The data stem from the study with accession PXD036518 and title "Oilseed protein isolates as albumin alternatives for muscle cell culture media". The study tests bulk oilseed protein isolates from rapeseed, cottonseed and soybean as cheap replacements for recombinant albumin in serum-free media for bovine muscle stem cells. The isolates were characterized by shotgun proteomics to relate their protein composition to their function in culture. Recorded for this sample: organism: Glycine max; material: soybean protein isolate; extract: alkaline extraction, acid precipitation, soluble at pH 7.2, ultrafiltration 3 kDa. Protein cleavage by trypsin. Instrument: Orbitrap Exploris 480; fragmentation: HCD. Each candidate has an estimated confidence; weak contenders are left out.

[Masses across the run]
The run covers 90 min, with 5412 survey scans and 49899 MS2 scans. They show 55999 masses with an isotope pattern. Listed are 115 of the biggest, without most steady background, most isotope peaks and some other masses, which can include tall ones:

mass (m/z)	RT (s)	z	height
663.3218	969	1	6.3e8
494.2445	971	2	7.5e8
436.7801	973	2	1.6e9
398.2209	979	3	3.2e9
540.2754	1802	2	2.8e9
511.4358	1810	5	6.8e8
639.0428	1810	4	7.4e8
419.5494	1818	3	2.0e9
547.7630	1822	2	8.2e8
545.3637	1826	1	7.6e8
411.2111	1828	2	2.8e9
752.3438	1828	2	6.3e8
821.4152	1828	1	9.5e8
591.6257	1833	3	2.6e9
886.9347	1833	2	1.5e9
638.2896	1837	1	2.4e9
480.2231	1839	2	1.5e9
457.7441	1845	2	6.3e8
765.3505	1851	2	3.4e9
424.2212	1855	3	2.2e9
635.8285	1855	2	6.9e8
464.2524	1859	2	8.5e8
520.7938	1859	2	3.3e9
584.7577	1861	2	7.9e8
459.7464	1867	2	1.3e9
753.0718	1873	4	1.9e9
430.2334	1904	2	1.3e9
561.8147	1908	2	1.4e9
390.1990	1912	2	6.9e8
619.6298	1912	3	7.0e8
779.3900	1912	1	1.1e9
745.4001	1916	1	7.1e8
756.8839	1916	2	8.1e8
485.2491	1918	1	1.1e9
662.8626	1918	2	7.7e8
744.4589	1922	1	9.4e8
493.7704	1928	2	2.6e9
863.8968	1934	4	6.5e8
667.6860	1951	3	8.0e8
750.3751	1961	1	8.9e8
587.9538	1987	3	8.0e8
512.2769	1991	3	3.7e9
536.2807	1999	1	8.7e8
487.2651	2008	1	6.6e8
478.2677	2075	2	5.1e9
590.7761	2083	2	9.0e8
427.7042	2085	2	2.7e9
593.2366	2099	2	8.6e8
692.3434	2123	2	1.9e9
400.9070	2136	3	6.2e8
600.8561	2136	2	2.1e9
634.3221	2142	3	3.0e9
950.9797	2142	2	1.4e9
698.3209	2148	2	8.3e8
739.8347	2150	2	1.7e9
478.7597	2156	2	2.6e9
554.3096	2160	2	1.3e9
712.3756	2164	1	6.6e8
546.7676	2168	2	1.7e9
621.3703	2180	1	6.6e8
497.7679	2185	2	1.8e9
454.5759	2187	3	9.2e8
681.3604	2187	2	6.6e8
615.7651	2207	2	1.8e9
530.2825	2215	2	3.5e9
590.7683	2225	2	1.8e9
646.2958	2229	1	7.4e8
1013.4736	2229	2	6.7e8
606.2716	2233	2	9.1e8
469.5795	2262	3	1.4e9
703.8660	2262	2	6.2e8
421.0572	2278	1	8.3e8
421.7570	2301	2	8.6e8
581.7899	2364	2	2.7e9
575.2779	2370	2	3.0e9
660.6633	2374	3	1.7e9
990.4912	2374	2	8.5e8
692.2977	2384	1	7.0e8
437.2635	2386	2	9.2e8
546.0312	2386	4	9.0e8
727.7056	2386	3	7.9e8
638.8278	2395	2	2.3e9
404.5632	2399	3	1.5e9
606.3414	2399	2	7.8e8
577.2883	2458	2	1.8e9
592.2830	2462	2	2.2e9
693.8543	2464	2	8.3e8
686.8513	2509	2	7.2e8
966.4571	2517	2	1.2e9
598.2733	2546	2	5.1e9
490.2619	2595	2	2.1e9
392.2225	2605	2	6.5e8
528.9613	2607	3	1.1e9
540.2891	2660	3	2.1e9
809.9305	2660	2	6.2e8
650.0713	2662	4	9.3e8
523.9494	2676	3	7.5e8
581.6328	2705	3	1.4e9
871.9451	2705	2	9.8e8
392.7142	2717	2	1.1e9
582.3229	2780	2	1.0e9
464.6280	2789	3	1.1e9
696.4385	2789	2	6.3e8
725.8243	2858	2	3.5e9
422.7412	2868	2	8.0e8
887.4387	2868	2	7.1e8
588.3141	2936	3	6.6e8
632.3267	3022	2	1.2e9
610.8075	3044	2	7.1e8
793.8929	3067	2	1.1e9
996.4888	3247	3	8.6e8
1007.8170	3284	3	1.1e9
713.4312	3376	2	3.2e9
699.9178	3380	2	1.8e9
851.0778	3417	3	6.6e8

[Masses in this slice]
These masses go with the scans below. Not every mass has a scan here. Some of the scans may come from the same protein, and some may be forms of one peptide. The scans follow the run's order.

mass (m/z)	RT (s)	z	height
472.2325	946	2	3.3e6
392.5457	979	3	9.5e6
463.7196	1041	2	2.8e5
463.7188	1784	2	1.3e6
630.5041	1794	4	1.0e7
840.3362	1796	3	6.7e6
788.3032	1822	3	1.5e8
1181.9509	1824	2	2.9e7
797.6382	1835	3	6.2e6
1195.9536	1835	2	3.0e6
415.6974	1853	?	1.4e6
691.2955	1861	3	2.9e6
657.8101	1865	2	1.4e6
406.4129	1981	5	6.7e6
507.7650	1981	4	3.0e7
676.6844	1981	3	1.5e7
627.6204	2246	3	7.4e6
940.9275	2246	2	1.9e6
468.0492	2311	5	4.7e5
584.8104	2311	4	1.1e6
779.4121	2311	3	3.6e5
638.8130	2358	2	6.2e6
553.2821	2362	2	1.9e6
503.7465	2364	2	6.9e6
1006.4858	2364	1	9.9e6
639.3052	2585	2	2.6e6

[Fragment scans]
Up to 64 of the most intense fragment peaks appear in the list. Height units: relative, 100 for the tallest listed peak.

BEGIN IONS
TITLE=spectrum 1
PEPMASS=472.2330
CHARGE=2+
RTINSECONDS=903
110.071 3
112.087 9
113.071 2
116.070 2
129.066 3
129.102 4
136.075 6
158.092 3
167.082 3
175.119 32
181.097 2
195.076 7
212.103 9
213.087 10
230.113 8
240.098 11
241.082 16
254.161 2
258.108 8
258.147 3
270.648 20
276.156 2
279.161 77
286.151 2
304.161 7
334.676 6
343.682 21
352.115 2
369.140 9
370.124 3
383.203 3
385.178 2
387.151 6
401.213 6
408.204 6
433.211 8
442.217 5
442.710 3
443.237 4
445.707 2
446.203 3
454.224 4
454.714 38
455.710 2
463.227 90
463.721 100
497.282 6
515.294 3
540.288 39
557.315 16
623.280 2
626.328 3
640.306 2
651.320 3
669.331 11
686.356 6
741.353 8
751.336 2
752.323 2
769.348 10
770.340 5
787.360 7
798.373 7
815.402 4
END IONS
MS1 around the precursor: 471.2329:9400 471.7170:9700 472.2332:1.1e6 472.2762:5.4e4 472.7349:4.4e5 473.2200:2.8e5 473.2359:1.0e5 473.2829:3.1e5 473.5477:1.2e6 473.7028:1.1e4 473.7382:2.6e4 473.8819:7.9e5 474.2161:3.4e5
Hits:
- QEEPRER	secure
Protein: Glycinin G4 (GY4, P02858)
Matched peaks: Imm-R-NH3 at 112.087, y1-NH3 at 158.092, y1 at 175.119, a2 at 230.113, b2-H2O at 240.098, b2-NH3 at 241.082, PR internal at 254.161, b2 at 258.108, y4-NH3++ at 270.648, y4++ at 279.161, y2-H2O at 286.151, y2 at 304.161, y5-H2O++ at 334.676, y5++ at 343.682, b3-H2O at 369.140, b3-NH3 at 370.124, EPR internal at 383.203, b6++ at 385.178, b3 at 387.151, y6++ at 408.204, y3-NH3 at 443.237, precursor-H2O++ at 463.227, precursor-NH3++ at 463.721, y4-NH3 at 540.288, y4 at 557.315, b5-NH3 at 623.280, b5 at 640.306, y5-NH3 at 669.331, y5 at 686.356, a6 at 741.353, b6-H2O at 751.336, b6-NH3 at 752.323, b6 at 769.348, y6-NH3 at 798.373, y6 at 815.402

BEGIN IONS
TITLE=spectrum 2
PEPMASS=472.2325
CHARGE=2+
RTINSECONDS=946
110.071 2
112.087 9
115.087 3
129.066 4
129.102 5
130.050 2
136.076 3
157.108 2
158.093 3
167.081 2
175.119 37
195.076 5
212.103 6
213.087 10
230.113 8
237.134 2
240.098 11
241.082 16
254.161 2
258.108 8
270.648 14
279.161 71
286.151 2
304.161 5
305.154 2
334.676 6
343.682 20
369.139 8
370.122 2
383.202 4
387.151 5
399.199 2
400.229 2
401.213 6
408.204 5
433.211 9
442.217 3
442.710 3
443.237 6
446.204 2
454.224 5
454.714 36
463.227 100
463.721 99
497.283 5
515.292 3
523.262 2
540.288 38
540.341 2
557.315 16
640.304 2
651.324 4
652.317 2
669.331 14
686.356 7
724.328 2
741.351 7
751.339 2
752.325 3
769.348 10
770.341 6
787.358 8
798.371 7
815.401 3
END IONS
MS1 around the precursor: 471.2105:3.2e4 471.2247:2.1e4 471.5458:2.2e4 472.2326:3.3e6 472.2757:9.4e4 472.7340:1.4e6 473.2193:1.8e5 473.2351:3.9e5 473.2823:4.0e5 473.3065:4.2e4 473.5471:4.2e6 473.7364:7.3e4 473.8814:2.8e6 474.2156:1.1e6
The same precursor as scan 1. Shared peaks include scan 1's y1, y2, y4, y4++, y5, y5++, y6 and y6++.
Hits:
- QEEPRER	secure
Protein: Glycinin G4 (GY4, P02858)
Matched peaks: Imm-R-NH3 at 112.087, y1-H2O at 157.108, y1-NH3 at 158.093, y1 at 175.119, a2 at 230.113, b2-H2O at 240.098, b2-NH3 at 241.082, PR internal at 254.161, b2 at 258.108, y4-NH3++ at 270.648, y4++ at 279.161, y2-H2O at 286.151, y2 at 304.161, y5-H2O++ at 334.676, y5++ at 343.682, b3-H2O at 369.139, b3-NH3 at 370.122, EPR internal at 383.202, b3 at 387.151, y6-H2O++ at 399.199, y6++ at 408.204, y3-NH3 at 443.237, precursor-H2O++ at 463.227, precursor-NH3++ at 463.721, y4-NH3 at 540.288, y4 at 557.315, b5 at 640.304, y5-NH3 at 669.331, y5 at 686.356, a6 at 741.351, b6-H2O at 751.339, b6-NH3 at 752.325, b6 at 769.348, y6-NH3 at 798.371, y6 at 815.401

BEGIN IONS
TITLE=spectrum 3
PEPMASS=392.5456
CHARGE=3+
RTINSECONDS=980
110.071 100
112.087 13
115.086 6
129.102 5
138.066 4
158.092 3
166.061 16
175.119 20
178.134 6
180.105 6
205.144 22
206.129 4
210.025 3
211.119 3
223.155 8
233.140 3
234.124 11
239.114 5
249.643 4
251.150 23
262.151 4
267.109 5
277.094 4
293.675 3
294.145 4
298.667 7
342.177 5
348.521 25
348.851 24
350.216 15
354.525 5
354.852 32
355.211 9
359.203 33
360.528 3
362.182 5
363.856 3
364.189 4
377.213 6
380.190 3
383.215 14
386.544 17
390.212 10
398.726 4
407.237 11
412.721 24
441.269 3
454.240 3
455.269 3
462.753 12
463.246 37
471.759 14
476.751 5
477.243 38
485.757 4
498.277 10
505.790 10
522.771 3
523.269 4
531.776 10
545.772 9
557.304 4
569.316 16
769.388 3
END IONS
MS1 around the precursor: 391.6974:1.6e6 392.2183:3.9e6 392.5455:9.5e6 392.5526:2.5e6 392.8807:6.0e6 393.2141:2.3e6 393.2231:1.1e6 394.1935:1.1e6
Hits:
- LHEN[Ammonia-loss]IARPSR	favoured
Protein: Glycinin G4 (GY4, P02858) (or a close relative), if the peptide is right
Matched peaks: Imm-H at 110.071, Imm-R-NH3 at 112.087, y1-NH3 at 158.092, y1 at 175.119, y3++ at 180.105, a2 at 223.155, b2-H2O at 233.140, HE-CO internal at 239.114, y4-NH3++ at 249.643, b2 at 251.150, y2 at 262.151, HE internal at 267.109, y5++ at 293.675, y3-NH3 at 342.177, y6++ at 350.216, y9+++ at 354.852, y3 at 359.203, b3-H2O at 362.182, b3 at 380.190, precursor-H2O+++ at 386.544, y7-NH3++ at 390.212, y7++ at 398.726, y8-H2O++ at 454.240, y8++ at 463.246, y4-NH3 at 498.277, y9-H2O++ at 522.771, y9-H2O++ isotope at 523.269, y9++ at 531.776, y5-NH3 at 569.316

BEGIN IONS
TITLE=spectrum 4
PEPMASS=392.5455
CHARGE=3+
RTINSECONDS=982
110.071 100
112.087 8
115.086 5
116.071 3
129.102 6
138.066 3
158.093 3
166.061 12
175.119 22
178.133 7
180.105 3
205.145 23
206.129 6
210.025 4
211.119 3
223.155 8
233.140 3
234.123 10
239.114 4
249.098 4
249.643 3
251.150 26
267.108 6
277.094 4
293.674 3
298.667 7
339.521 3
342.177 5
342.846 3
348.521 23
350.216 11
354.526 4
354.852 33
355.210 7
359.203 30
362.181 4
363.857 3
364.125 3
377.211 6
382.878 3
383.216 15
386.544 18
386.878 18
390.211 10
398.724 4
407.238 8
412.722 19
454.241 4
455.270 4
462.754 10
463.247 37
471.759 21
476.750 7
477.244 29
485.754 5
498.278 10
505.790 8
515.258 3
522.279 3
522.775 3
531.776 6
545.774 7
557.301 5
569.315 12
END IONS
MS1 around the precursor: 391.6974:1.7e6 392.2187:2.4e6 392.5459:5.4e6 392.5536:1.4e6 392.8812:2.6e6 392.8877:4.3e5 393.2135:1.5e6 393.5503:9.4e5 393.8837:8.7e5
Hits: no reliable match

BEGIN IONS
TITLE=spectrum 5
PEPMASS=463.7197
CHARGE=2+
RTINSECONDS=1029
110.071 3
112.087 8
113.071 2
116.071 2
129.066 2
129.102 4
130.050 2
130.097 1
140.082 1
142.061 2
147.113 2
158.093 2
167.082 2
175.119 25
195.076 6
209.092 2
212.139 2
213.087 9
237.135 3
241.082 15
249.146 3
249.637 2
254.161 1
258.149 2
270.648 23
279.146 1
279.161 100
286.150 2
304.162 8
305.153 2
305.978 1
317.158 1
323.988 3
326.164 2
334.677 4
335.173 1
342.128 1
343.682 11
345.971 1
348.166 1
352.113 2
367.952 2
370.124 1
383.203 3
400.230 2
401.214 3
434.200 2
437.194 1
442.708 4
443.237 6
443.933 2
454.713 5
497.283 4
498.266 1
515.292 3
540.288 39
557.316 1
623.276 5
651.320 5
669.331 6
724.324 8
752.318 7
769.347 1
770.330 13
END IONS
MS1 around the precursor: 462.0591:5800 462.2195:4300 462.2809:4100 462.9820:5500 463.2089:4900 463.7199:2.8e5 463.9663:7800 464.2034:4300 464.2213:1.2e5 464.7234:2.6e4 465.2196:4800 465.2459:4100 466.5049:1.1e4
Compared with scan 2, this peptide measures about 17.03 Da lighter. The peaks in common include that scan's y1, y2, y4, y4++ and y5++. Moved by the same mass: that scan's b2 to 241.082, b3 to 370.124, b5 to 623.276, b6 to 752.318.
Hits:
- [Gln->pyro-Glu]-QEEPRER	favoured
Protein: Glycinin G4 (GY4, P02858), if the peptide is right
Matched peaks: Imm-R-NH3 at 112.087, y1-NH3 at 158.093, y1 at 175.119, a2 at 213.087, b2 at 241.082, PR internal at 254.161, y4-NH3++ at 270.648, y4++ at 279.161, y2-H2O at 286.150, y2 at 304.162, y5-H2O++ at 334.677, y5-NH3++ at 335.173, a3 at 342.128, y5++ at 343.682, b3-H2O at 352.113, b3 at 370.124, EPR internal at 383.203, y3-NH3 at 443.237, precursor-H2O++ at 454.713, y4-NH3 at 540.288, y4 at 557.316, b5 at 623.276, y5-NH3 at 669.331, a6 at 724.324, b6 at 752.318

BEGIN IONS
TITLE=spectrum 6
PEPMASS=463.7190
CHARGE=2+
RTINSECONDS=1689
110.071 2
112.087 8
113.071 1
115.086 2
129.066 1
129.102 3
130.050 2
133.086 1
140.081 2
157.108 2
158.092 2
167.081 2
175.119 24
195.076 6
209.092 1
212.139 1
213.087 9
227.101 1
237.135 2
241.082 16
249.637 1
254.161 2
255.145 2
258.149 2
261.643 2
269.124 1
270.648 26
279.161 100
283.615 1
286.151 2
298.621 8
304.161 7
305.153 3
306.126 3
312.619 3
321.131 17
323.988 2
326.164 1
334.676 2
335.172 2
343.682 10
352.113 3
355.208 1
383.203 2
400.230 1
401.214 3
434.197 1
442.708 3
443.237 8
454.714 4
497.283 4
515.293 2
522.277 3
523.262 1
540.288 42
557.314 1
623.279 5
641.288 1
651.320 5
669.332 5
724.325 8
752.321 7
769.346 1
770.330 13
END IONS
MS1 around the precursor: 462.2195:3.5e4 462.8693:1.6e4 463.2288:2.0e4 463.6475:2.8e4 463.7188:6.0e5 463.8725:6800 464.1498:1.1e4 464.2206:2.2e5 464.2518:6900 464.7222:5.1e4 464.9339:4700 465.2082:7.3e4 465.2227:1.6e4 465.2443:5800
Relative to scan 2, this peptide measures about 17.03 Da lighter. Shared peaks include that scan's y1, y2, y4, y4++ and y5++. Shifted by that mass: that scan's b2 to 241.082, b5 to 623.279, b6 to 752.321.
Hits:
- [Gln->pyro-Glu]-QEEPRER	probable
Protein: Glycinin G4 (GY4, P02858)
Matched peaks: Imm-R-NH3 at 112.087, y1-H2O at 157.108, y1-NH3 at 158.092, y1 at 175.119, EP-H2O internal at 209.092, a2 at 213.087, EP internal at 227.101, b2 at 241.082, PR internal at 254.161, y4-NH3++ at 270.648, y4++ at 279.161, y2-H2O at 286.151, y2 at 304.161, y5-H2O++ at 334.676, y5-NH3++ at 335.172, y5++ at 343.682, b3-H2O at 352.113, EPR internal at 383.203, y3-NH3 at 443.237, precursor-H2O++ at 454.714, y4-NH3 at 540.288, y4 at 557.314, b5 at 623.279, y5-NH3 at 669.332, a6 at 724.325, b6 at 752.321

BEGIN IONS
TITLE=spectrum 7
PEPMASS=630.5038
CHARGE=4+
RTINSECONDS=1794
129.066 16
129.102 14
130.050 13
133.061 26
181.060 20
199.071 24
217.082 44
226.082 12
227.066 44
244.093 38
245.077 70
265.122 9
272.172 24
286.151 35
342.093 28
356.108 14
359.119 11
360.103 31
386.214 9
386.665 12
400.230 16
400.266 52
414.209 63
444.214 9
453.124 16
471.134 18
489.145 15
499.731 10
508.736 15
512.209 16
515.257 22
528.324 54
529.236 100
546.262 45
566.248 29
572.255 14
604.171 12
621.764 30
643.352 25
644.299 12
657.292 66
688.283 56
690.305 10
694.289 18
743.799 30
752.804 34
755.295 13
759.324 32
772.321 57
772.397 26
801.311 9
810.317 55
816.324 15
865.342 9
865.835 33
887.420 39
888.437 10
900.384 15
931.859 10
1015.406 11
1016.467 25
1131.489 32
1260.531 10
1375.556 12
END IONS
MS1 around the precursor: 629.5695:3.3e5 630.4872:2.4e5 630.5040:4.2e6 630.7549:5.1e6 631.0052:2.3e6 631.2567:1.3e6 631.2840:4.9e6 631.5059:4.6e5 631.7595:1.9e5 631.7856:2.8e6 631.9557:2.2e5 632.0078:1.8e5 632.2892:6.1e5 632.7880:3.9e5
Hits:
- REQDQDQDEDEDEDEDQPRK	secure
Protein: Glycinin G4 (GY4, P02858)
Matched peaks: y1-H2O at 129.102, DE-CO internal at 217.082, DE-H2O internal at 227.066, QD internal at 244.093, DE internal at 245.077, b4++ at 265.122, b2 at 286.151, DED-H2O internal at 342.093, DQD internal at 359.119, DED internal at 360.103, a3 at 386.214, b6++ at 386.665, y3 at 400.266, b3 at 414.209, y7++ at 444.214, DEDE internal at 489.145, y8-H2O++ at 499.731, y8++ at 508.736, b4-NH3 at 512.209, y4 at 528.324, b4 at 529.236, y9++ at 566.248, y10-H2O++ at 621.764, y5 at 643.352, b5 at 657.292, y11++ at 688.283, y12-H2O++ at 743.799, y12++ at 752.804, b6-NH3 at 755.295, b6 at 772.321, y6 at 772.397, y13-H2O++ at 801.311, y13++ at 810.317, y14-H2O++ at 865.342, y14-NH3++ at 865.835, y7 at 887.420, b7 at 900.384, y15++ at 931.859, b8 at 1015.406, y8 at 1016.467, y9 at 1131.489, y10 at 1260.531, y11 at 1375.556

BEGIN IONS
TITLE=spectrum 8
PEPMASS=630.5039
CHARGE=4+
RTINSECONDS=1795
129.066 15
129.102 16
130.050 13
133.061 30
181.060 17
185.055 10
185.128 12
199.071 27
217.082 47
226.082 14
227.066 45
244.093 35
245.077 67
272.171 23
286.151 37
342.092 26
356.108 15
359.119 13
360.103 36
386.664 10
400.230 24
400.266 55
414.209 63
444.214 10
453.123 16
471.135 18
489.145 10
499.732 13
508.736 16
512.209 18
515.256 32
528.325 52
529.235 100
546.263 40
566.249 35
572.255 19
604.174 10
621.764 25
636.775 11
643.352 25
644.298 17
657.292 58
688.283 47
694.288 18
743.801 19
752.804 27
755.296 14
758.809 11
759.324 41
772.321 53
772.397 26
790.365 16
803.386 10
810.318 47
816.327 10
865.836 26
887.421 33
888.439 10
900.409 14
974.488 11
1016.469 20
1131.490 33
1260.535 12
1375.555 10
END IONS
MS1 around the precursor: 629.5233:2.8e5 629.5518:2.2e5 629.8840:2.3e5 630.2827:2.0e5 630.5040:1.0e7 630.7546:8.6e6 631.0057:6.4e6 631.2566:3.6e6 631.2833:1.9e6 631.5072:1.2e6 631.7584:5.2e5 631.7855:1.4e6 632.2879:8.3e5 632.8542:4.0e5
The same precursor as scan 7 and at about the same time. Recurring here: scan 7's y8++, y9, y9++, y10, y11, y11++, y12++ and y13++.
Hits:
- REQDQDQDEDEDEDEDQPRK	secure
Protein: Glycinin G4 (GY4, P02858)
Matched peaks: y1-H2O at 129.102, DE-CO internal at 217.082, DE-H2O internal at 227.066, QD internal at 244.093, DE internal at 245.077, b2 at 286.151, DED-H2O internal at 342.092, DQD internal at 359.119, DED internal at 360.103, b6++ at 386.664, y3 at 400.266, b3 at 414.209, y7++ at 444.214, DEDE internal at 489.145, y8-H2O++ at 499.732, y8++ at 508.736, b4-NH3 at 512.209, y4 at 528.325, b4 at 529.235, y9++ at 566.249, y10-H2O++ at 621.764, y5 at 643.352, b5 at 657.292, y11++ at 688.283, y12-H2O++ at 743.801, y12++ at 752.804, b6-NH3 at 755.296, b6 at 772.321, y6 at 772.397, y13++ at 810.318, y14-NH3++ at 865.836, y7 at 887.421, y8 at 1016.469, y9 at 1131.490, y10 at 1260.535, y11 at 1375.555

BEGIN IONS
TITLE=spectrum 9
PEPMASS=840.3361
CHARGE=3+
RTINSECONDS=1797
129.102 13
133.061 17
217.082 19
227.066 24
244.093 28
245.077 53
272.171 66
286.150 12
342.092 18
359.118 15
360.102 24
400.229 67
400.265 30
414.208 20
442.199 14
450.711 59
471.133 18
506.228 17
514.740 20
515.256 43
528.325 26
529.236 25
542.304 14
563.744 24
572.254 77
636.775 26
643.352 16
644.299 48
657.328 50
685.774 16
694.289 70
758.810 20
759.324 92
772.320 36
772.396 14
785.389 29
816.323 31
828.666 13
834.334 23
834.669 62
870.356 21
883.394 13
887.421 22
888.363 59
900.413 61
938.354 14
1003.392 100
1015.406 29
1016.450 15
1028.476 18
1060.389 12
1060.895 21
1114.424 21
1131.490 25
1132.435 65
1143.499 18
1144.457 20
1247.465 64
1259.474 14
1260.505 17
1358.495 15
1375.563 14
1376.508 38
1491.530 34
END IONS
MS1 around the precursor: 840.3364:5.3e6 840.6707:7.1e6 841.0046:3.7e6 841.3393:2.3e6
The same neutral mass as scan 8, in a different charge state and at about the same time. Shared peaks include scan 8's b6, y3, y4, y5, y6, y7, y9 and y11.
Hits:
- REQDQDQDEDEDEDEDQPRK	secure
Protein: Glycinin G4 (GY4, P02858)
Matched peaks: y1-H2O at 129.102, b2 at 286.150, DED-H2O internal at 342.092, DQD internal at 359.118, DED internal at 360.102, y3 at 400.265, b3 at 414.208, y4 at 528.325, b4 at 529.236, y5 at 643.352, b6 at 772.320, y6 at 772.396, precursor-H2O+++ at 834.334, precursor-NH3+++ at 834.669, y7 at 887.421, b8 at 1015.406, y9 at 1131.490, b9 at 1144.457, b10 at 1259.474, y11 at 1375.563

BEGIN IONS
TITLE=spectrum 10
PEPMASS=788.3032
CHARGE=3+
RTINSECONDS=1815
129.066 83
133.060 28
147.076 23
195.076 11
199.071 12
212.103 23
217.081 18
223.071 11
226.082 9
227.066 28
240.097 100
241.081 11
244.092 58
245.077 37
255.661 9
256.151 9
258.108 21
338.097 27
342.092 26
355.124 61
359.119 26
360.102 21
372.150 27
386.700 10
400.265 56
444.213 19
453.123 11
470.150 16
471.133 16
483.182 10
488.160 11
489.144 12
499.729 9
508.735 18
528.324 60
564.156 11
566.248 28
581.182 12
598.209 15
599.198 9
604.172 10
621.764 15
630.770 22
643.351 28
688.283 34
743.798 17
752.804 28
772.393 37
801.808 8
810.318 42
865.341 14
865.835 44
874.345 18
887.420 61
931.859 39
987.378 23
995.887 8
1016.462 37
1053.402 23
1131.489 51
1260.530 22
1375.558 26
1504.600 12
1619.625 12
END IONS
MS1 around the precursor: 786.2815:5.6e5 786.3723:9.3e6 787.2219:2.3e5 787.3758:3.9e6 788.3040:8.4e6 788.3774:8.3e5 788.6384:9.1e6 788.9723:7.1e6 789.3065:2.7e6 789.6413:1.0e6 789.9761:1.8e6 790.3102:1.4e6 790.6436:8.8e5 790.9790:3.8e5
Compared with scan 7, this peptide measures about 156.10 Da lighter. Shared peaks include scan 7's y9, y9++, y10, y11, y11++, y12++, y13++ and y15++. Moved by the same mass: that scan's b3 to 258.108 (b2 here).
Hits:
- EQDQDQDEDEDEDEDQPRK	secure
Protein: Glycinin G4 (GY4, P02858)
Matched peaks: DE-CO internal at 217.081, DE-H2O internal at 227.066, b2-H2O at 240.097, b2-NH3 at 241.081, QD internal at 244.092, DE internal at 245.077, y4-NH3++ at 256.151, b2 at 258.108, DED-H2O internal at 342.092, b3-H2O at 355.124, DQD internal at 359.119, DED internal at 360.102, QDQ internal at 372.150, y6++ at 386.700, y3 at 400.265, y7++ at 444.213, b4-H2O at 483.182, DQDE internal at 488.160, DEDE internal at 489.144, y8-H2O++ at 499.729, y8++ at 508.735, y4 at 528.324, y9++ at 566.248, b5-H2O at 598.209, b5-NH3 at 599.198, y10-H2O++ at 621.764, y10++ at 630.770, y5 at 643.351, y11++ at 688.283, y12-H2O++ at 743.798, y12++ at 752.804, y6 at 772.393, y13-NH3++ at 801.808, y13++ at 810.318, y14-H2O++ at 865.341, y14-NH3++ at 865.835, y14++ at 874.345, y7 at 887.420, y15++ at 931.859, y16-NH3++ at 987.378, y16++ at 995.887, y8 at 1016.462, y17++ at 1053.402, y9 at 1131.489, y10 at 1260.530, y11 at 1375.558, y12 at 1504.600, y13 at 1619.625

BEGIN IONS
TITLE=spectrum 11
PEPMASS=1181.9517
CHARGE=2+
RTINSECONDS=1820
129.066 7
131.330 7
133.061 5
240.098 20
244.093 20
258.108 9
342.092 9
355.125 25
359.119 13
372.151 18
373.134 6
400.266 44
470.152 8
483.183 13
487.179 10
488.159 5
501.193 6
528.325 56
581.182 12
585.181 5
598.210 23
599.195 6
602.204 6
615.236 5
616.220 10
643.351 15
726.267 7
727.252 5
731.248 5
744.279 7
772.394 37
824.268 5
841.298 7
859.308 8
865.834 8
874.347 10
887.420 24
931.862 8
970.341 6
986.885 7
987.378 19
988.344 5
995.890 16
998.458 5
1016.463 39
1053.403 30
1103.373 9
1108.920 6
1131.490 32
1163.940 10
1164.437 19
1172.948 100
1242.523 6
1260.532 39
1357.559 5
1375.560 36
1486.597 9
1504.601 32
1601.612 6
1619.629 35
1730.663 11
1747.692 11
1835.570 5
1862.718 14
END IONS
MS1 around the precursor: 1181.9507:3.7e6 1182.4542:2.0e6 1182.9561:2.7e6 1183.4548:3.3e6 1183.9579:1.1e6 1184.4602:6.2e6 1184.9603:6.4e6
Same neutral mass as scan 10, at another charge and at about the same time. Shared peaks include that scan's y10, y11, y12, y13, y14++, y15++, y16++ and y17++.
Hits:
- EQDQDQDEDEDEDEDQPRK	secure
Protein: Glycinin G4 (GY4, P02858)
Matched peaks: b2-H2O at 240.098, QD internal at 244.093, b2 at 258.108, b3-H2O at 355.125, DQD internal at 359.119, QDQ internal at 372.151, b3 at 373.134, y3 at 400.266, b4-H2O at 483.183, QDQD internal at 487.179, DQDE internal at 488.159, b4 at 501.193, y4 at 528.325, b5-H2O at 598.210, b5-NH3 at 599.195, b5 at 616.220, y5 at 643.351, b6-H2O at 726.267, b6-NH3 at 727.252, b6 at 744.279, y6 at 772.394, b7-H2O at 841.298, b7 at 859.308, y14-NH3++ at 865.834, y14++ at 874.347, y7 at 887.420, y15++ at 931.862, b8-H2O at 970.341, y16-H2O++ at 986.885, y16-NH3++ at 987.378, b8 at 988.344, y16++ at 995.890, y8-H2O at 998.458, y8 at 1016.463, y17++ at 1053.403, b9 at 1103.373, y9 at 1131.490, precursor-H2O++ at 1172.948, y10-H2O at 1242.523, y10 at 1260.532, y11-H2O at 1357.559, y11 at 1375.560, y12-H2O at 1486.597, y12 at 1504.601, y13-H2O at 1601.612, y13 at 1619.629, y14-NH3 at 1730.663, y14 at 1747.692, b15 at 1835.570, y15 at 1862.718

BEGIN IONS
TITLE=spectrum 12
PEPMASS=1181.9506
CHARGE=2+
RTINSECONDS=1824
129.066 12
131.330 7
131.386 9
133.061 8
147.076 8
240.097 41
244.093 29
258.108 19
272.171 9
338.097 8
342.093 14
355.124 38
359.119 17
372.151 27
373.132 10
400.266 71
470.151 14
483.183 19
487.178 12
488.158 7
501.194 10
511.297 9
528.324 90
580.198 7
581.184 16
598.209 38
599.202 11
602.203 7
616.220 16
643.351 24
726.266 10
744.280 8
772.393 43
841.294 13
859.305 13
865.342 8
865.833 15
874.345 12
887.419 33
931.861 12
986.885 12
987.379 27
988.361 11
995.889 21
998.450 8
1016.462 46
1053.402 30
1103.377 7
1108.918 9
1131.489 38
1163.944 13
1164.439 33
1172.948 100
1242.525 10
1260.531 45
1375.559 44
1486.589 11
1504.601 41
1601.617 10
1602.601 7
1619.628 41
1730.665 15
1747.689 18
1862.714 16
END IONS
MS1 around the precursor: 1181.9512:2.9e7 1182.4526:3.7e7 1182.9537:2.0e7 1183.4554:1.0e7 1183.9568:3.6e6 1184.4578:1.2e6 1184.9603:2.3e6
The same neutral mass as scan 10, at another charge and at about the same time. Recurring here: scan 10's y10, y11, y12, y13, y14++, y15++, y16++ and y17++.
Hits:
- EQDQDQDEDEDEDEDQPRK	secure
Protein: Glycinin G4 (GY4, P02858)
Matched peaks: b2-H2O at 240.097, QD internal at 244.093, b2 at 258.108, b3-H2O at 355.124, DQD internal at 359.119, QDQ internal at 372.151, b3 at 373.132, y3 at 400.266, b4-H2O at 483.183, QDQD internal at 487.178, DQDE internal at 488.158, b4 at 501.194, y4-NH3 at 511.297, y4 at 528.324, b5-H2O at 598.209, b5 at 616.220, y5 at 643.351, b6-H2O at 726.266, b6 at 744.280, y6 at 772.393, b7-H2O at 841.294, b7 at 859.305, y14-H2O++ at 865.342, y14-NH3++ at 865.833, y14++ at 874.345, y7 at 887.419, y15++ at 931.861, y16-H2O++ at 986.885, y16-NH3++ at 987.379, y16++ at 995.889, y8-H2O at 998.450, y8 at 1016.462, y17++ at 1053.402, b9 at 1103.377, y9 at 1131.489, precursor-H2O++ at 1172.948, y10-H2O at 1242.525, y10 at 1260.531, y11 at 1375.559, y12-H2O at 1486.589, y12 at 1504.601, y13-H2O at 1601.617, y13-NH3 at 1602.601, y13 at 1619.628, y14-NH3 at 1730.665, y14 at 1747.689, y15 at 1862.714

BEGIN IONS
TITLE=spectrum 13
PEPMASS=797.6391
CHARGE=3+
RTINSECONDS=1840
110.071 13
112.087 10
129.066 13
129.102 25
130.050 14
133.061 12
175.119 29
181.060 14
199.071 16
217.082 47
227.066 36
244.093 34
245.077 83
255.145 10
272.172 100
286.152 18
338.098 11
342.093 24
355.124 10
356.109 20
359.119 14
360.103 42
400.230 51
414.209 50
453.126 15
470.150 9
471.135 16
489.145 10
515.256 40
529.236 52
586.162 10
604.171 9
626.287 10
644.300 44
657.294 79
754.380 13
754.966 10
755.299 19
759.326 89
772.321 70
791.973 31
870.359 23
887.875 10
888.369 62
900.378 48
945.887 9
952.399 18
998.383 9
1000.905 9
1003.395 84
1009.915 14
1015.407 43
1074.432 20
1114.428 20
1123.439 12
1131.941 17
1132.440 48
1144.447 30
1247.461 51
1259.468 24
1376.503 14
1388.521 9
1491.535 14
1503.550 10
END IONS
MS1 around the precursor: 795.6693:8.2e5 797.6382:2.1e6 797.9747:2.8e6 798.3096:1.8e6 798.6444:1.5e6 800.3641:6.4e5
Compared with scan 7, this peptide measures about 128.09 Da lighter. Shared peaks include that scan's b2, b3, b4, b5, b6, b7 and b8. Moved by the same mass: scan 7's y3 to 272.172 (y2 here), y4 to 400.230 (y3 here), y5 to 515.256 (y4 here), y6 to 644.300 (y5 here), y7 to 759.326 (y6 here).
Hits:
- REQDQDQDEDEDEDEDQPR	secure
Protein: Glycinin G4 (GY4, P02858)
Matched peaks: Imm-R-NH3 at 112.087, y1 at 175.119, DE-CO internal at 217.082, DE-H2O internal at 227.066, QD internal at 244.093, DE internal at 245.077, y2-NH3 at 255.145, y2 at 272.172, b2 at 286.152, DED-H2O internal at 342.093, DQD internal at 359.119, DED internal at 360.103, y3 at 400.230, b3 at 414.209, DEDE internal at 489.145, y4 at 515.256, b4 at 529.236, y5-H2O at 626.287, y5 at 644.300, b5 at 657.294, b6-NH3 at 755.299, y6 at 759.326, b6 at 772.321, y7-H2O at 870.359, y7 at 888.369, b7 at 900.378, b8-NH3 at 998.383, y8 at 1003.395, b8 at 1015.407, y9-H2O at 1114.428, y9 at 1132.440, b9 at 1144.447, y10 at 1247.461, b10 at 1259.468, y11 at 1376.503, b11 at 1388.521, y12 at 1491.535, b12 at 1503.550

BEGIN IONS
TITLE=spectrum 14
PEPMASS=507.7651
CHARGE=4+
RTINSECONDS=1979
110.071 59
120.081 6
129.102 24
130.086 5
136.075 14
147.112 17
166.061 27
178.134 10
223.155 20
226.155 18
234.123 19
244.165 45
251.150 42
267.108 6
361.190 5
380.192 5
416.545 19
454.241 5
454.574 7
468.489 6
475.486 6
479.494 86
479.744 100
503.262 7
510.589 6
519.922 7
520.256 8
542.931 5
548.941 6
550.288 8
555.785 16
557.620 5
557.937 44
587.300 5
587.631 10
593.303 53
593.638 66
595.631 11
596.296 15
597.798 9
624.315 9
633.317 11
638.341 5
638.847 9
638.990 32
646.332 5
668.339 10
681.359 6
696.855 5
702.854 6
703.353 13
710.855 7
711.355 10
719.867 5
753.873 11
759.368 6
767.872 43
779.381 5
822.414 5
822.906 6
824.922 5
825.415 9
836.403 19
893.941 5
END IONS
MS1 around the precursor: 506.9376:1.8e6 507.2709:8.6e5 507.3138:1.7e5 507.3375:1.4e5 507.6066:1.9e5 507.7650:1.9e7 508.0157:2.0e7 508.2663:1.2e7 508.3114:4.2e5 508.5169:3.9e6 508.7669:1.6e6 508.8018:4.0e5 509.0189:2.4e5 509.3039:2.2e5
Hits:
- LHENIARPSRADFYNPK	secure
Protein: Glycinin G4 (GY4, P02858) (or a close relative)
Matched peaks: Imm-H at 110.071, Imm-F at 120.081, y1-H2O at 129.102, y1-NH3 at 130.086, Imm-Y at 136.075, y1 at 147.112, a2 at 223.155, y2-H2O at 226.155, y2 at 244.165, b2 at 251.150, b3 at 380.192, b12+++ at 454.241, b12+++ isotope at 454.574, y16++++ at 479.494, y16++++ isotope at 479.744, b13+++ at 503.262, y14+++ at 550.288, b14+++ at 557.620, y15+++ at 593.303, y15+++ isotope at 593.638, b15+++ at 595.631, y10++ at 597.798, y16+++ at 638.990, y5 at 668.339, y12-NH3++ at 702.854, y14++ at 824.922

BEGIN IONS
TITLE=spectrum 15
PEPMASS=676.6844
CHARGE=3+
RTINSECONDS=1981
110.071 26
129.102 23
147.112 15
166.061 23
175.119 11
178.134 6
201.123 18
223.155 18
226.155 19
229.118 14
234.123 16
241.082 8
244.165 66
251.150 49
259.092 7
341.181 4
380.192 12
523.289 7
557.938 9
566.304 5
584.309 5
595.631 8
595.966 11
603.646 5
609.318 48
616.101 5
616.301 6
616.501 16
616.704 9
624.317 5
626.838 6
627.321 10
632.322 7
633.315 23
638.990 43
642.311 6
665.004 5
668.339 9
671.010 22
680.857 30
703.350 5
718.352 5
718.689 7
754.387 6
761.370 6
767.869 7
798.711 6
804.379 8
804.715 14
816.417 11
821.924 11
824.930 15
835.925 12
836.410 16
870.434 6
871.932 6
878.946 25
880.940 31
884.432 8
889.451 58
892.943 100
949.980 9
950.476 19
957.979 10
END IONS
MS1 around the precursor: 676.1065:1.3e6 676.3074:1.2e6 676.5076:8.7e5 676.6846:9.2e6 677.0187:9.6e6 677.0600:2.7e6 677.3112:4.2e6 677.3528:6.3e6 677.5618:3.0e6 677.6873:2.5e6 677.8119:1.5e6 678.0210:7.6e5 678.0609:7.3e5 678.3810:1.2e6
Same neutral mass as scan 14, in a different charge state and at about the same time. The peaks in common include scan 14's b2, b3, y1, y2, y5, y14++ and y16+++.
Hits:
- LHENIARPSRADFYNPK	secure
Protein: Glycinin G4 (GY4, P02858) (or a close relative)
Matched peaks: Imm-H at 110.071, y1-H2O at 129.102, y1 at 147.112, a2 at 223.155, y2-H2O at 226.155, y2 at 244.165, b2 at 251.150, y3-NH3 at 341.181, b3 at 380.192, y16+++ at 638.990, y5 at 668.339, precursor-NH3+++ at 671.010, b12++ at 680.857, b13++ at 754.387, y14-NH3++ at 816.417, y14++ at 824.930, b14++ at 835.925, y15-NH3++ at 880.940, b15-NH3++ at 884.432, y15++ at 889.451, b15++ at 892.943, y16++ at 957.979

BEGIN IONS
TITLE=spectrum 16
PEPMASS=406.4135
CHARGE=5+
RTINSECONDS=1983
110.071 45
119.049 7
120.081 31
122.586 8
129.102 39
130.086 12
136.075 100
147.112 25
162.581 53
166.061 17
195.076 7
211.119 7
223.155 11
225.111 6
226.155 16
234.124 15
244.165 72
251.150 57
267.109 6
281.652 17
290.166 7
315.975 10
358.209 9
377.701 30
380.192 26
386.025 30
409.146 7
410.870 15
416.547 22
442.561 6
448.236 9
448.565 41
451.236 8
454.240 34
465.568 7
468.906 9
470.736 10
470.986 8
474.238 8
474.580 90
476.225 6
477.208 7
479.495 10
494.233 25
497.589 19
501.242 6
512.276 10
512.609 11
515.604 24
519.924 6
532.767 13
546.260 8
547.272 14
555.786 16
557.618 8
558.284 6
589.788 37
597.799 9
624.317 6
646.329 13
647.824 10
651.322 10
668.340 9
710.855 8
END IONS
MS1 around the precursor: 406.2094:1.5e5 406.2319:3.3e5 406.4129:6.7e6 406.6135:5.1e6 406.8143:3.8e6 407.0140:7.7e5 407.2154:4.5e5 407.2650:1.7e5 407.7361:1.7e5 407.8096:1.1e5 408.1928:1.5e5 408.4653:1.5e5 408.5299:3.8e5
The same neutral mass as scan 14, at another charge and at about the same time. The peaks in common include scan 14's b2, b3, b12+++, b14+++, y1, y2, y5 and y10++.
Hits:
- LHENIARPSRADFYNPK	secure
Protein: Glycinin G4 (GY4, P02858) (or a close relative)
Matched peaks: Imm-H at 110.071, Imm-F at 120.081, y2++ at 122.586, y1-H2O at 129.102, y1-NH3 at 130.086, Imm-Y at 136.075, y1 at 147.112, a2 at 223.155, y2-H2O at 226.155, y2 at 244.165, b2 at 251.150, HE internal at 267.109, y3 at 358.209, b3 at 380.192, b12+++ at 454.240, y12+++ at 474.580, b4-H2O at 476.225, b4-NH3 at 477.208, b4 at 494.233, y13+++ at 512.276, y13+++ isotope at 512.609, b14+++ at 557.618, y10++ at 597.799, y5 at 668.340

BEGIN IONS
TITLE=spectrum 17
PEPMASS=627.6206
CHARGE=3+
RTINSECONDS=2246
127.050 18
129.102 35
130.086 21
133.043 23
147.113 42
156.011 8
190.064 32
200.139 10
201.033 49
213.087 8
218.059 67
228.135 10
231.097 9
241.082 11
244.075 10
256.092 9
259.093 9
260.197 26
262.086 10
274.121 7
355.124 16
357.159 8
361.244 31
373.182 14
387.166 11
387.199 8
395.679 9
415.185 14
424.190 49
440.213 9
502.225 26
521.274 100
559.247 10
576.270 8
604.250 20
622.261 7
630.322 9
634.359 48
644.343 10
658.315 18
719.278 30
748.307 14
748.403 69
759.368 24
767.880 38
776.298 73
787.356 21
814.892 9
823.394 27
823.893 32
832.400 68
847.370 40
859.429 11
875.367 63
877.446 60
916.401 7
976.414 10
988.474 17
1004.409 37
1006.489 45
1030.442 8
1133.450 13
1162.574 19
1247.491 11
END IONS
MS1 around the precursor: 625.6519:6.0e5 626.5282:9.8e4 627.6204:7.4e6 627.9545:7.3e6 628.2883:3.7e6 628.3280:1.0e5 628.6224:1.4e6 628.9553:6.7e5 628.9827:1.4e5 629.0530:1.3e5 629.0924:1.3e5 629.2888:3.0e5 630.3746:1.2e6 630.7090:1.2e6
Hits:
- GC[Carbamidomethyl]ETRN[Deamidated]GVEENIC[Carbamidomethyl]TLK	secure
Protein: Glycinin G4 (GY4, P02858)
Matched peaks: y1-H2O at 129.102, y1-NH3 at 130.086, Imm-C(cam) at 133.043, y1 at 147.113, a2 at 190.064, NI-CO internal at 200.139, ET-H2O internal at 213.087, b2 at 218.059, NI internal at 228.135, ET internal at 231.097, EE-H2O internal at 241.082, C[Carbamidomethyl]T-H2O internal at 244.075, EE internal at 259.093, y2 at 260.197, C[Carbamidomethyl]T internal at 262.086, IC[Carbamidomethyl] internal at 274.121, y3 at 361.244, TRN[Deamidated] internal at 373.182, ETR internal at 387.199, GVEE internal at 415.185, ETRN[Deamidated] internal at 502.225, y4 at 521.274, b5 at 604.250, y5 at 634.359, b6 at 719.278, a7 at 748.307, y6 at 748.403, y13-NH3++ at 759.368, y13++ at 767.880, b7 at 776.298, y14-H2O++ at 823.394, y14-NH3++ at 823.893, y14++ at 832.400, a8 at 847.370, y7-H2O at 859.429, b8 at 875.367, y7 at 877.446, a9 at 976.414, y8-H2O at 988.474, b9 at 1004.409, y8 at 1006.489, b10 at 1133.450, y10 at 1162.574, b11 at 1247.491

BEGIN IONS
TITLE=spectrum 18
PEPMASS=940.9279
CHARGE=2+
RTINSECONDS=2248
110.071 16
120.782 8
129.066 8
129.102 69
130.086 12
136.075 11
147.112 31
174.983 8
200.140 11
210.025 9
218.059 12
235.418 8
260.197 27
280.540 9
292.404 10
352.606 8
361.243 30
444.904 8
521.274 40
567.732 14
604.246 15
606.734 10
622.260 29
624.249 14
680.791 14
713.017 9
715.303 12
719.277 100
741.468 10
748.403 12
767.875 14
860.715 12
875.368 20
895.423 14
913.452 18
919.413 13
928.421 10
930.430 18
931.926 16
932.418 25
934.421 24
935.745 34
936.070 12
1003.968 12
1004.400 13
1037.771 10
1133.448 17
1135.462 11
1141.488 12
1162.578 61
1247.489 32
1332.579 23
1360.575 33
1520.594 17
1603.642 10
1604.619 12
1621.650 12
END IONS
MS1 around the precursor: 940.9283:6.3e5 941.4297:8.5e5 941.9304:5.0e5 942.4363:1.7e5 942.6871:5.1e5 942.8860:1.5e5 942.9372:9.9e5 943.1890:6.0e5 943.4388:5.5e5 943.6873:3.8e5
Same neutral mass as scan 17, at another charge and at about the same time. Shared peaks include scan 17's b11, y1, y2, y3, y4, y6, y10 and y13++.
Hits:
- GC[Carbamidomethyl]ETRN[Deamidated]GVEENIC[Carbamidomethyl]TLK	secure
Protein: Glycinin G4 (GY4, P02858)
Matched peaks: y1-H2O at 129.102, y1-NH3 at 130.086, y1 at 147.112, b2 at 218.059, y2 at 260.197, y3 at 361.243, y4 at 521.274, b5 at 604.246, b11++ at 624.249, b12++ at 680.791, b6 at 719.277, y6 at 748.403, y13++ at 767.875, b8 at 875.368, precursor-H2O++ at 931.926, precursor-NH3++ at 932.418, b9 at 1004.400, b10 at 1133.448, y10 at 1162.578, b11 at 1247.489, a12 at 1332.579, b12 at 1360.575, b13 at 1520.594, b14-H2O at 1603.642, b14-NH3 at 1604.619, b14 at 1621.650

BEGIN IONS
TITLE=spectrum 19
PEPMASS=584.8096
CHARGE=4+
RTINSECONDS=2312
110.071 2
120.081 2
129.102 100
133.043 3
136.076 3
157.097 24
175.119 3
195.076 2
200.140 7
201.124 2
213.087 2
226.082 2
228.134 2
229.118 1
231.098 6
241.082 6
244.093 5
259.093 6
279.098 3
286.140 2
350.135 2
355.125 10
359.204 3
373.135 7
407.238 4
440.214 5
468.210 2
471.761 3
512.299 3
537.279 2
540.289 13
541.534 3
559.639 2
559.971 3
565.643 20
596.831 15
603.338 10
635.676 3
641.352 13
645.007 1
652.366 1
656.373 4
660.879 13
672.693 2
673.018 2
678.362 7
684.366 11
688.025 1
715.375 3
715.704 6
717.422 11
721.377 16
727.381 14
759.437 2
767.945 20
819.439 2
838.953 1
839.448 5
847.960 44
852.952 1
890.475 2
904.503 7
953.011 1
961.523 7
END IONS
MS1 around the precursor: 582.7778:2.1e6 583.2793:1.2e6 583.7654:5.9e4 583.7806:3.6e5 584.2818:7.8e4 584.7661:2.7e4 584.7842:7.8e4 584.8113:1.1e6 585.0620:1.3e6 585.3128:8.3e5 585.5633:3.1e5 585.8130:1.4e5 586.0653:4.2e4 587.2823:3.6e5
Hits:
- GVEENIC[Carbamidomethyl]TLKLHENIARPSR	secure
Protein: Glycinin G4 (GY4, P02858)
Matched peaks: Imm-H at 110.071, a2 at 129.102, Imm-C(cam) at 133.043, b2 at 157.097, y1 at 175.119, NI-CO internal at 200.140, VE-CO internal at 201.124, EN-H2O internal at 226.082, NI internal at 228.134, VE internal at 229.118, EE-CO internal at 231.098, EE-H2O internal at 241.082, EN internal at 244.093, EE internal at 259.093, b3 at 286.140, EEN-H2O internal at 355.125, y3 at 359.204, EEN internal at 373.135, y7++ at 407.238, y8++ at 471.761, y13+++ at 512.299, y9++ at 540.289, y14+++ at 565.643, y10++ at 596.831, y15+++ at 603.338, y16+++ at 641.352, y11-NH3++ at 652.366, y11++ at 660.879, y17+++ at 684.366, y12++ at 717.422, b19+++ at 721.377, y18+++ at 727.381, y13-NH3++ at 759.437, y13++ at 767.945, y14-H2O++ at 838.953, y14-NH3++ at 839.448, y14++ at 847.960, y15++ at 904.503, y16-NH3++ at 953.011, y16++ at 961.523

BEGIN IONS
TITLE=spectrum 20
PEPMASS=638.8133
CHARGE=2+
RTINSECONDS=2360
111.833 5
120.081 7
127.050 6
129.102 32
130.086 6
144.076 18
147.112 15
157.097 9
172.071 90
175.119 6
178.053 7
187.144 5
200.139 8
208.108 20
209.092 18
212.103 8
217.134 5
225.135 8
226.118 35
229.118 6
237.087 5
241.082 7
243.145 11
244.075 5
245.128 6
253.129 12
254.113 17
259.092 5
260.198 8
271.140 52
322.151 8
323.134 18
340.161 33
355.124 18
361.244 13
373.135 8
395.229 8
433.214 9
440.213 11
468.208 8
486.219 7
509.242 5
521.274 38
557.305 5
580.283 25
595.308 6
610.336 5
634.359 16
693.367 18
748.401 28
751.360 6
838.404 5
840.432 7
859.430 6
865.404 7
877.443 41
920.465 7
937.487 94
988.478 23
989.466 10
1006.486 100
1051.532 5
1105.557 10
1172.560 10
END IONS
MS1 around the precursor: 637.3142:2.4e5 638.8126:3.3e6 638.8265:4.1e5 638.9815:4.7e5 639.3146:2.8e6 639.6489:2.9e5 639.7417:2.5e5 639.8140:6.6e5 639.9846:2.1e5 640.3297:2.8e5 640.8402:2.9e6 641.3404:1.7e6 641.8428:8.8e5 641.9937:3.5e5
Against scan 17, the neutral mass is about 604.23 Da lighter. Shared peaks include scan 17's y1, y2, y3, y4, y5, y6, y7 and y8. Moved by the same mass: scan 17's b7 to 172.071 (b2 here), b8 to 271.140 (b3 here).
Hits:
- NGVEENIC[Carbamidomethyl]TLK	secure
Protein: Glycinin G4 (GY4, P02858)
Matched peaks: y1-H2O at 129.102, y1-NH3 at 130.086, a2 at 144.076, y1 at 147.112, GV internal at 157.097, b2 at 172.071, VE internal at 229.118, EE-H2O internal at 241.082, a3 at 243.145, b3-H2O at 253.129, b3-NH3 at 254.113, EE internal at 259.092, y2 at 260.198, b3 at 271.140, EEN-H2O internal at 355.124, y3 at 361.244, EEN internal at 373.135, EENI internal at 486.219, y4 at 521.274, y5 at 634.359, y6 at 748.401, y7-H2O at 859.430, y7 at 877.443, y8-H2O at 988.478, y8-NH3 at 989.466, y8 at 1006.486, y9 at 1105.557

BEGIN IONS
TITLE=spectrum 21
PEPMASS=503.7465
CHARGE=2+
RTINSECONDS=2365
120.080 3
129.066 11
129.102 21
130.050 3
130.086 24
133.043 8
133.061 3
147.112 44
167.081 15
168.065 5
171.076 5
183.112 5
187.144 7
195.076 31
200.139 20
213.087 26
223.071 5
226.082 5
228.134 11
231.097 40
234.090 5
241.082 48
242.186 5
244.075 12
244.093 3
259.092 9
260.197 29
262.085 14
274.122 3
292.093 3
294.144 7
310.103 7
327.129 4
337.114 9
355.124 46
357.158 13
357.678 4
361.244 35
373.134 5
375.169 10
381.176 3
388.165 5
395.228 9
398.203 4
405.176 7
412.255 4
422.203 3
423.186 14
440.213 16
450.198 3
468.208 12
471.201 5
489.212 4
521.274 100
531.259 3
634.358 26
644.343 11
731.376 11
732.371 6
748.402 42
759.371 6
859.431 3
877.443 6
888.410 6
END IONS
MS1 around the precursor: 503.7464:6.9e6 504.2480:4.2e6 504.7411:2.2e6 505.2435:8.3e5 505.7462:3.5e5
Compared with scan 20, this peptide measures about 270.13 Da lighter. Recurring here: scan 20's y1, y2, y3, y4, y5, y6 and y7.
Hits:
- EENIC[Carbamidomethyl]TLK	secure
Protein: Glycinin G4 (GY4, P02858)
Matched peaks: y1-H2O at 129.102, y1-NH3 at 130.086, Imm-C(cam) at 133.043, y1 at 147.112, NI-CO internal at 200.139, EN-H2O internal at 226.082, NI internal at 228.134, a2 at 231.097, C[Carbamidomethyl]T-CO internal at 234.090, b2-H2O at 241.082, y2-H2O at 242.186, C[Carbamidomethyl]T-H2O internal at 244.075, EN internal at 244.093, b2 at 259.092, y2 at 260.197, C[Carbamidomethyl]T internal at 262.085, IC[Carbamidomethyl] internal at 274.122, b3-H2O at 355.124, IC[Carbamidomethyl]T-H2O internal at 357.158, y3 at 361.244, b3 at 373.134, IC[Carbamidomethyl]T internal at 375.169, NIC[Carbamidomethyl] internal at 388.165, b4-H2O at 468.208, NIC[Carbamidomethyl]T internal at 489.212, y4 at 521.274, y5 at 634.358, y6-NH3 at 731.376, y6 at 748.402, y7-H2O at 859.431, y7 at 877.443

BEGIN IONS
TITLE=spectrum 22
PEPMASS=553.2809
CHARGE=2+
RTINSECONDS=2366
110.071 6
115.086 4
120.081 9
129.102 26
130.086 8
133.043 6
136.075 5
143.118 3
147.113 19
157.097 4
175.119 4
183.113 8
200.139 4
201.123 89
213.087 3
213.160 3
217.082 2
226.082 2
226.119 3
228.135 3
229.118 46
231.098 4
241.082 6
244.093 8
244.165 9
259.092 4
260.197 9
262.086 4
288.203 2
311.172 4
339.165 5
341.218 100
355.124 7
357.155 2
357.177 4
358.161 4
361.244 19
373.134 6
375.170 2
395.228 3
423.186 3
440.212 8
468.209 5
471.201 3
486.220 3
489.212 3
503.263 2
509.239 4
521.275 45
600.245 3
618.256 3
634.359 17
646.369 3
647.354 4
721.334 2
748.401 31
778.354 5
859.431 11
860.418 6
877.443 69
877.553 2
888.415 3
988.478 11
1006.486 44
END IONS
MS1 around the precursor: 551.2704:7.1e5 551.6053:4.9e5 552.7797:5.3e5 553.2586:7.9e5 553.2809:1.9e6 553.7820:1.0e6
Compared with scan 21, the neutral mass is about 99.07 Da heavier. Shared peaks include that scan's y1, y2, y3, y4, y5, y6 and y7. Shifted by that mass: that scan's b2 to 358.161 (b3 here).
Hits:
- VEENIC[Carbamidomethyl]TLK	secure
Protein: Glycinin G4 (GY4, P02858)
Matched peaks: y1-H2O at 129.102, y1-NH3 at 130.086, Imm-C(cam) at 133.043, y1 at 147.113, NI-CO internal at 200.139, a2 at 201.123, EN-H2O internal at 226.082, NI internal at 228.135, b2 at 229.118, EE-CO internal at 231.098, EE-H2O internal at 241.082, EN internal at 244.093, EE internal at 259.092, y2 at 260.197, C[Carbamidomethyl]T internal at 262.086, ENI-H2O internal at 339.165, EEN-H2O internal at 355.124, ENI internal at 357.177, b3 at 358.161, y3 at 361.244, EEN internal at 373.134, IC[Carbamidomethyl]T internal at 375.170, EENI internal at 486.220, NIC[Carbamidomethyl]T internal at 489.212, y4-H2O at 503.263, y4 at 521.275, y5 at 634.359, y6 at 748.401, y7-H2O at 859.431, y7-NH3 at 860.418, y7 at 877.443, y8-H2O at 988.478, y8 at 1006.486

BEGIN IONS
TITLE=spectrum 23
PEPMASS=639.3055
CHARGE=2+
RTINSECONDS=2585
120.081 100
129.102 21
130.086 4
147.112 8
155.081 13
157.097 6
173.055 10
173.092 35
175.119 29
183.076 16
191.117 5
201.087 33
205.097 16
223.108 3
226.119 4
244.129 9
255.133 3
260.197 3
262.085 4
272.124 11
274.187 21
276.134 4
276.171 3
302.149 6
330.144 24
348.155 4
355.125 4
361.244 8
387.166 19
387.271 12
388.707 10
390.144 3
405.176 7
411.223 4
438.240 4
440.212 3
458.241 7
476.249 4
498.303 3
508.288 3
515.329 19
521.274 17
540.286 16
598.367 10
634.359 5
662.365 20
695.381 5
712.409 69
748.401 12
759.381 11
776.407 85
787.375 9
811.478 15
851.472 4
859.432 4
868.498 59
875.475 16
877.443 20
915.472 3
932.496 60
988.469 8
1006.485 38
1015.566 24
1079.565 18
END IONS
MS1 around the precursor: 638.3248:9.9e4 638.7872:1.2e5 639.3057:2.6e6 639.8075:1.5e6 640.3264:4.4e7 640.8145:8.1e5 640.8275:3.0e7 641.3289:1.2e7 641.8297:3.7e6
Against scan 20, this peptide measures about 0.98 Da heavier. The peaks in common include scan 20's y1, y2, y3, y4, y5, y6, y7 and y8. Moved by the same mass: scan 20's b2 to 173.055, b3 to 272.124.
Hits:
- N[Deamidated]GVEENIC[Carbamidomethyl]TLK	secure
Protein: Glycinin G4 (GY4, P02858)
Matched peaks: y1-H2O at 129.102, y1-NH3 at 130.086, y1 at 147.112, b2 at 173.055, a3 at 244.129, y2 at 260.197, b3 at 272.124, y3 at 361.244, y4 at 521.274, y5 at 634.359, y6 at 748.401, y7-H2O at 859.432, y7 at 877.443, y8-H2O at 988.469, y8 at 1006.485

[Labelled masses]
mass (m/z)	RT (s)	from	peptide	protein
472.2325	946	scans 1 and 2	QEEPRER	GY4
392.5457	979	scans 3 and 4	LHEN[Ammonia-loss]IARPSR (uncertain)	GY4 (or a close relative), if the peptide is right
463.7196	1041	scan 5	[Gln->pyro-Glu]-QEEPRER (uncertain)	GY4, if the peptide is right
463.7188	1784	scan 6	[Gln->pyro-Glu]-QEEPRER	GY4
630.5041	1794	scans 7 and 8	REQDQDQDEDEDEDEDQPRK	GY4
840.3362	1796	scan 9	REQDQDQDEDEDEDEDQPRK	GY4
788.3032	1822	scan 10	EQDQDQDEDEDEDEDQPRK	GY4
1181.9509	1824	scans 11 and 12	EQDQDQDEDEDEDEDQPRK	GY4
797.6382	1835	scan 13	REQDQDQDEDEDEDEDQPR	GY4
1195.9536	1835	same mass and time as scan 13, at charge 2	REQDQDQDEDEDEDEDQPR	GY4
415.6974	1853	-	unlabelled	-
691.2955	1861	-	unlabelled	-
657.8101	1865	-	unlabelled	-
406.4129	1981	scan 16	LHENIARPSRADFYNPK	GY4 (or a close relative)
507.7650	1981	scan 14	LHENIARPSRADFYNPK	GY4 (or a close relative)
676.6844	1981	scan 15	LHENIARPSRADFYNPK	GY4 (or a close relative)
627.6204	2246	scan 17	GC[Carbamidomethyl]ETRN[Deamidated]GVEENIC[Carbamidomethyl]TLK	GY4
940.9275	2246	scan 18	GC[Carbamidomethyl]ETRN[Deamidated]GVEENIC[Carbamidomethyl]TLK	GY4
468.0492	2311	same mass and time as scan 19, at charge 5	GVEENIC[Carbamidomethyl]TLKLHENIARPSR	GY4
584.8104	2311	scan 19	GVEENIC[Carbamidomethyl]TLKLHENIARPSR	GY4
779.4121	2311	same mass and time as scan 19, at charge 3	GVEENIC[Carbamidomethyl]TLKLHENIARPSR	GY4
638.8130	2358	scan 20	NGVEENIC[Carbamidomethyl]TLK	GY4
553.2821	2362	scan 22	VEENIC[Carbamidomethyl]TLK	GY4
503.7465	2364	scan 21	EENIC[Carbamidomethyl]TLK	GY4
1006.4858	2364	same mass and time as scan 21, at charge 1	EENIC[Carbamidomethyl]TLK	GY4
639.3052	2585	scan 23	N[Deamidated]GVEENIC[Carbamidomethyl]TLK	GY4

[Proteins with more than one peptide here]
- Scans 1, 2, 6, 7, 8, 9, 10, 11, 12, 13, 14, 15, 16, 17, 18, 19, 20, 21, 22 and 23: 10 peptides of Glycinin G4 (GY4, P02858). These scans cover residues 331-350 and 366-405 of its 563 residues. 1 of the peptides could also come from a close relative. Scans 3 and 5 may belong here too.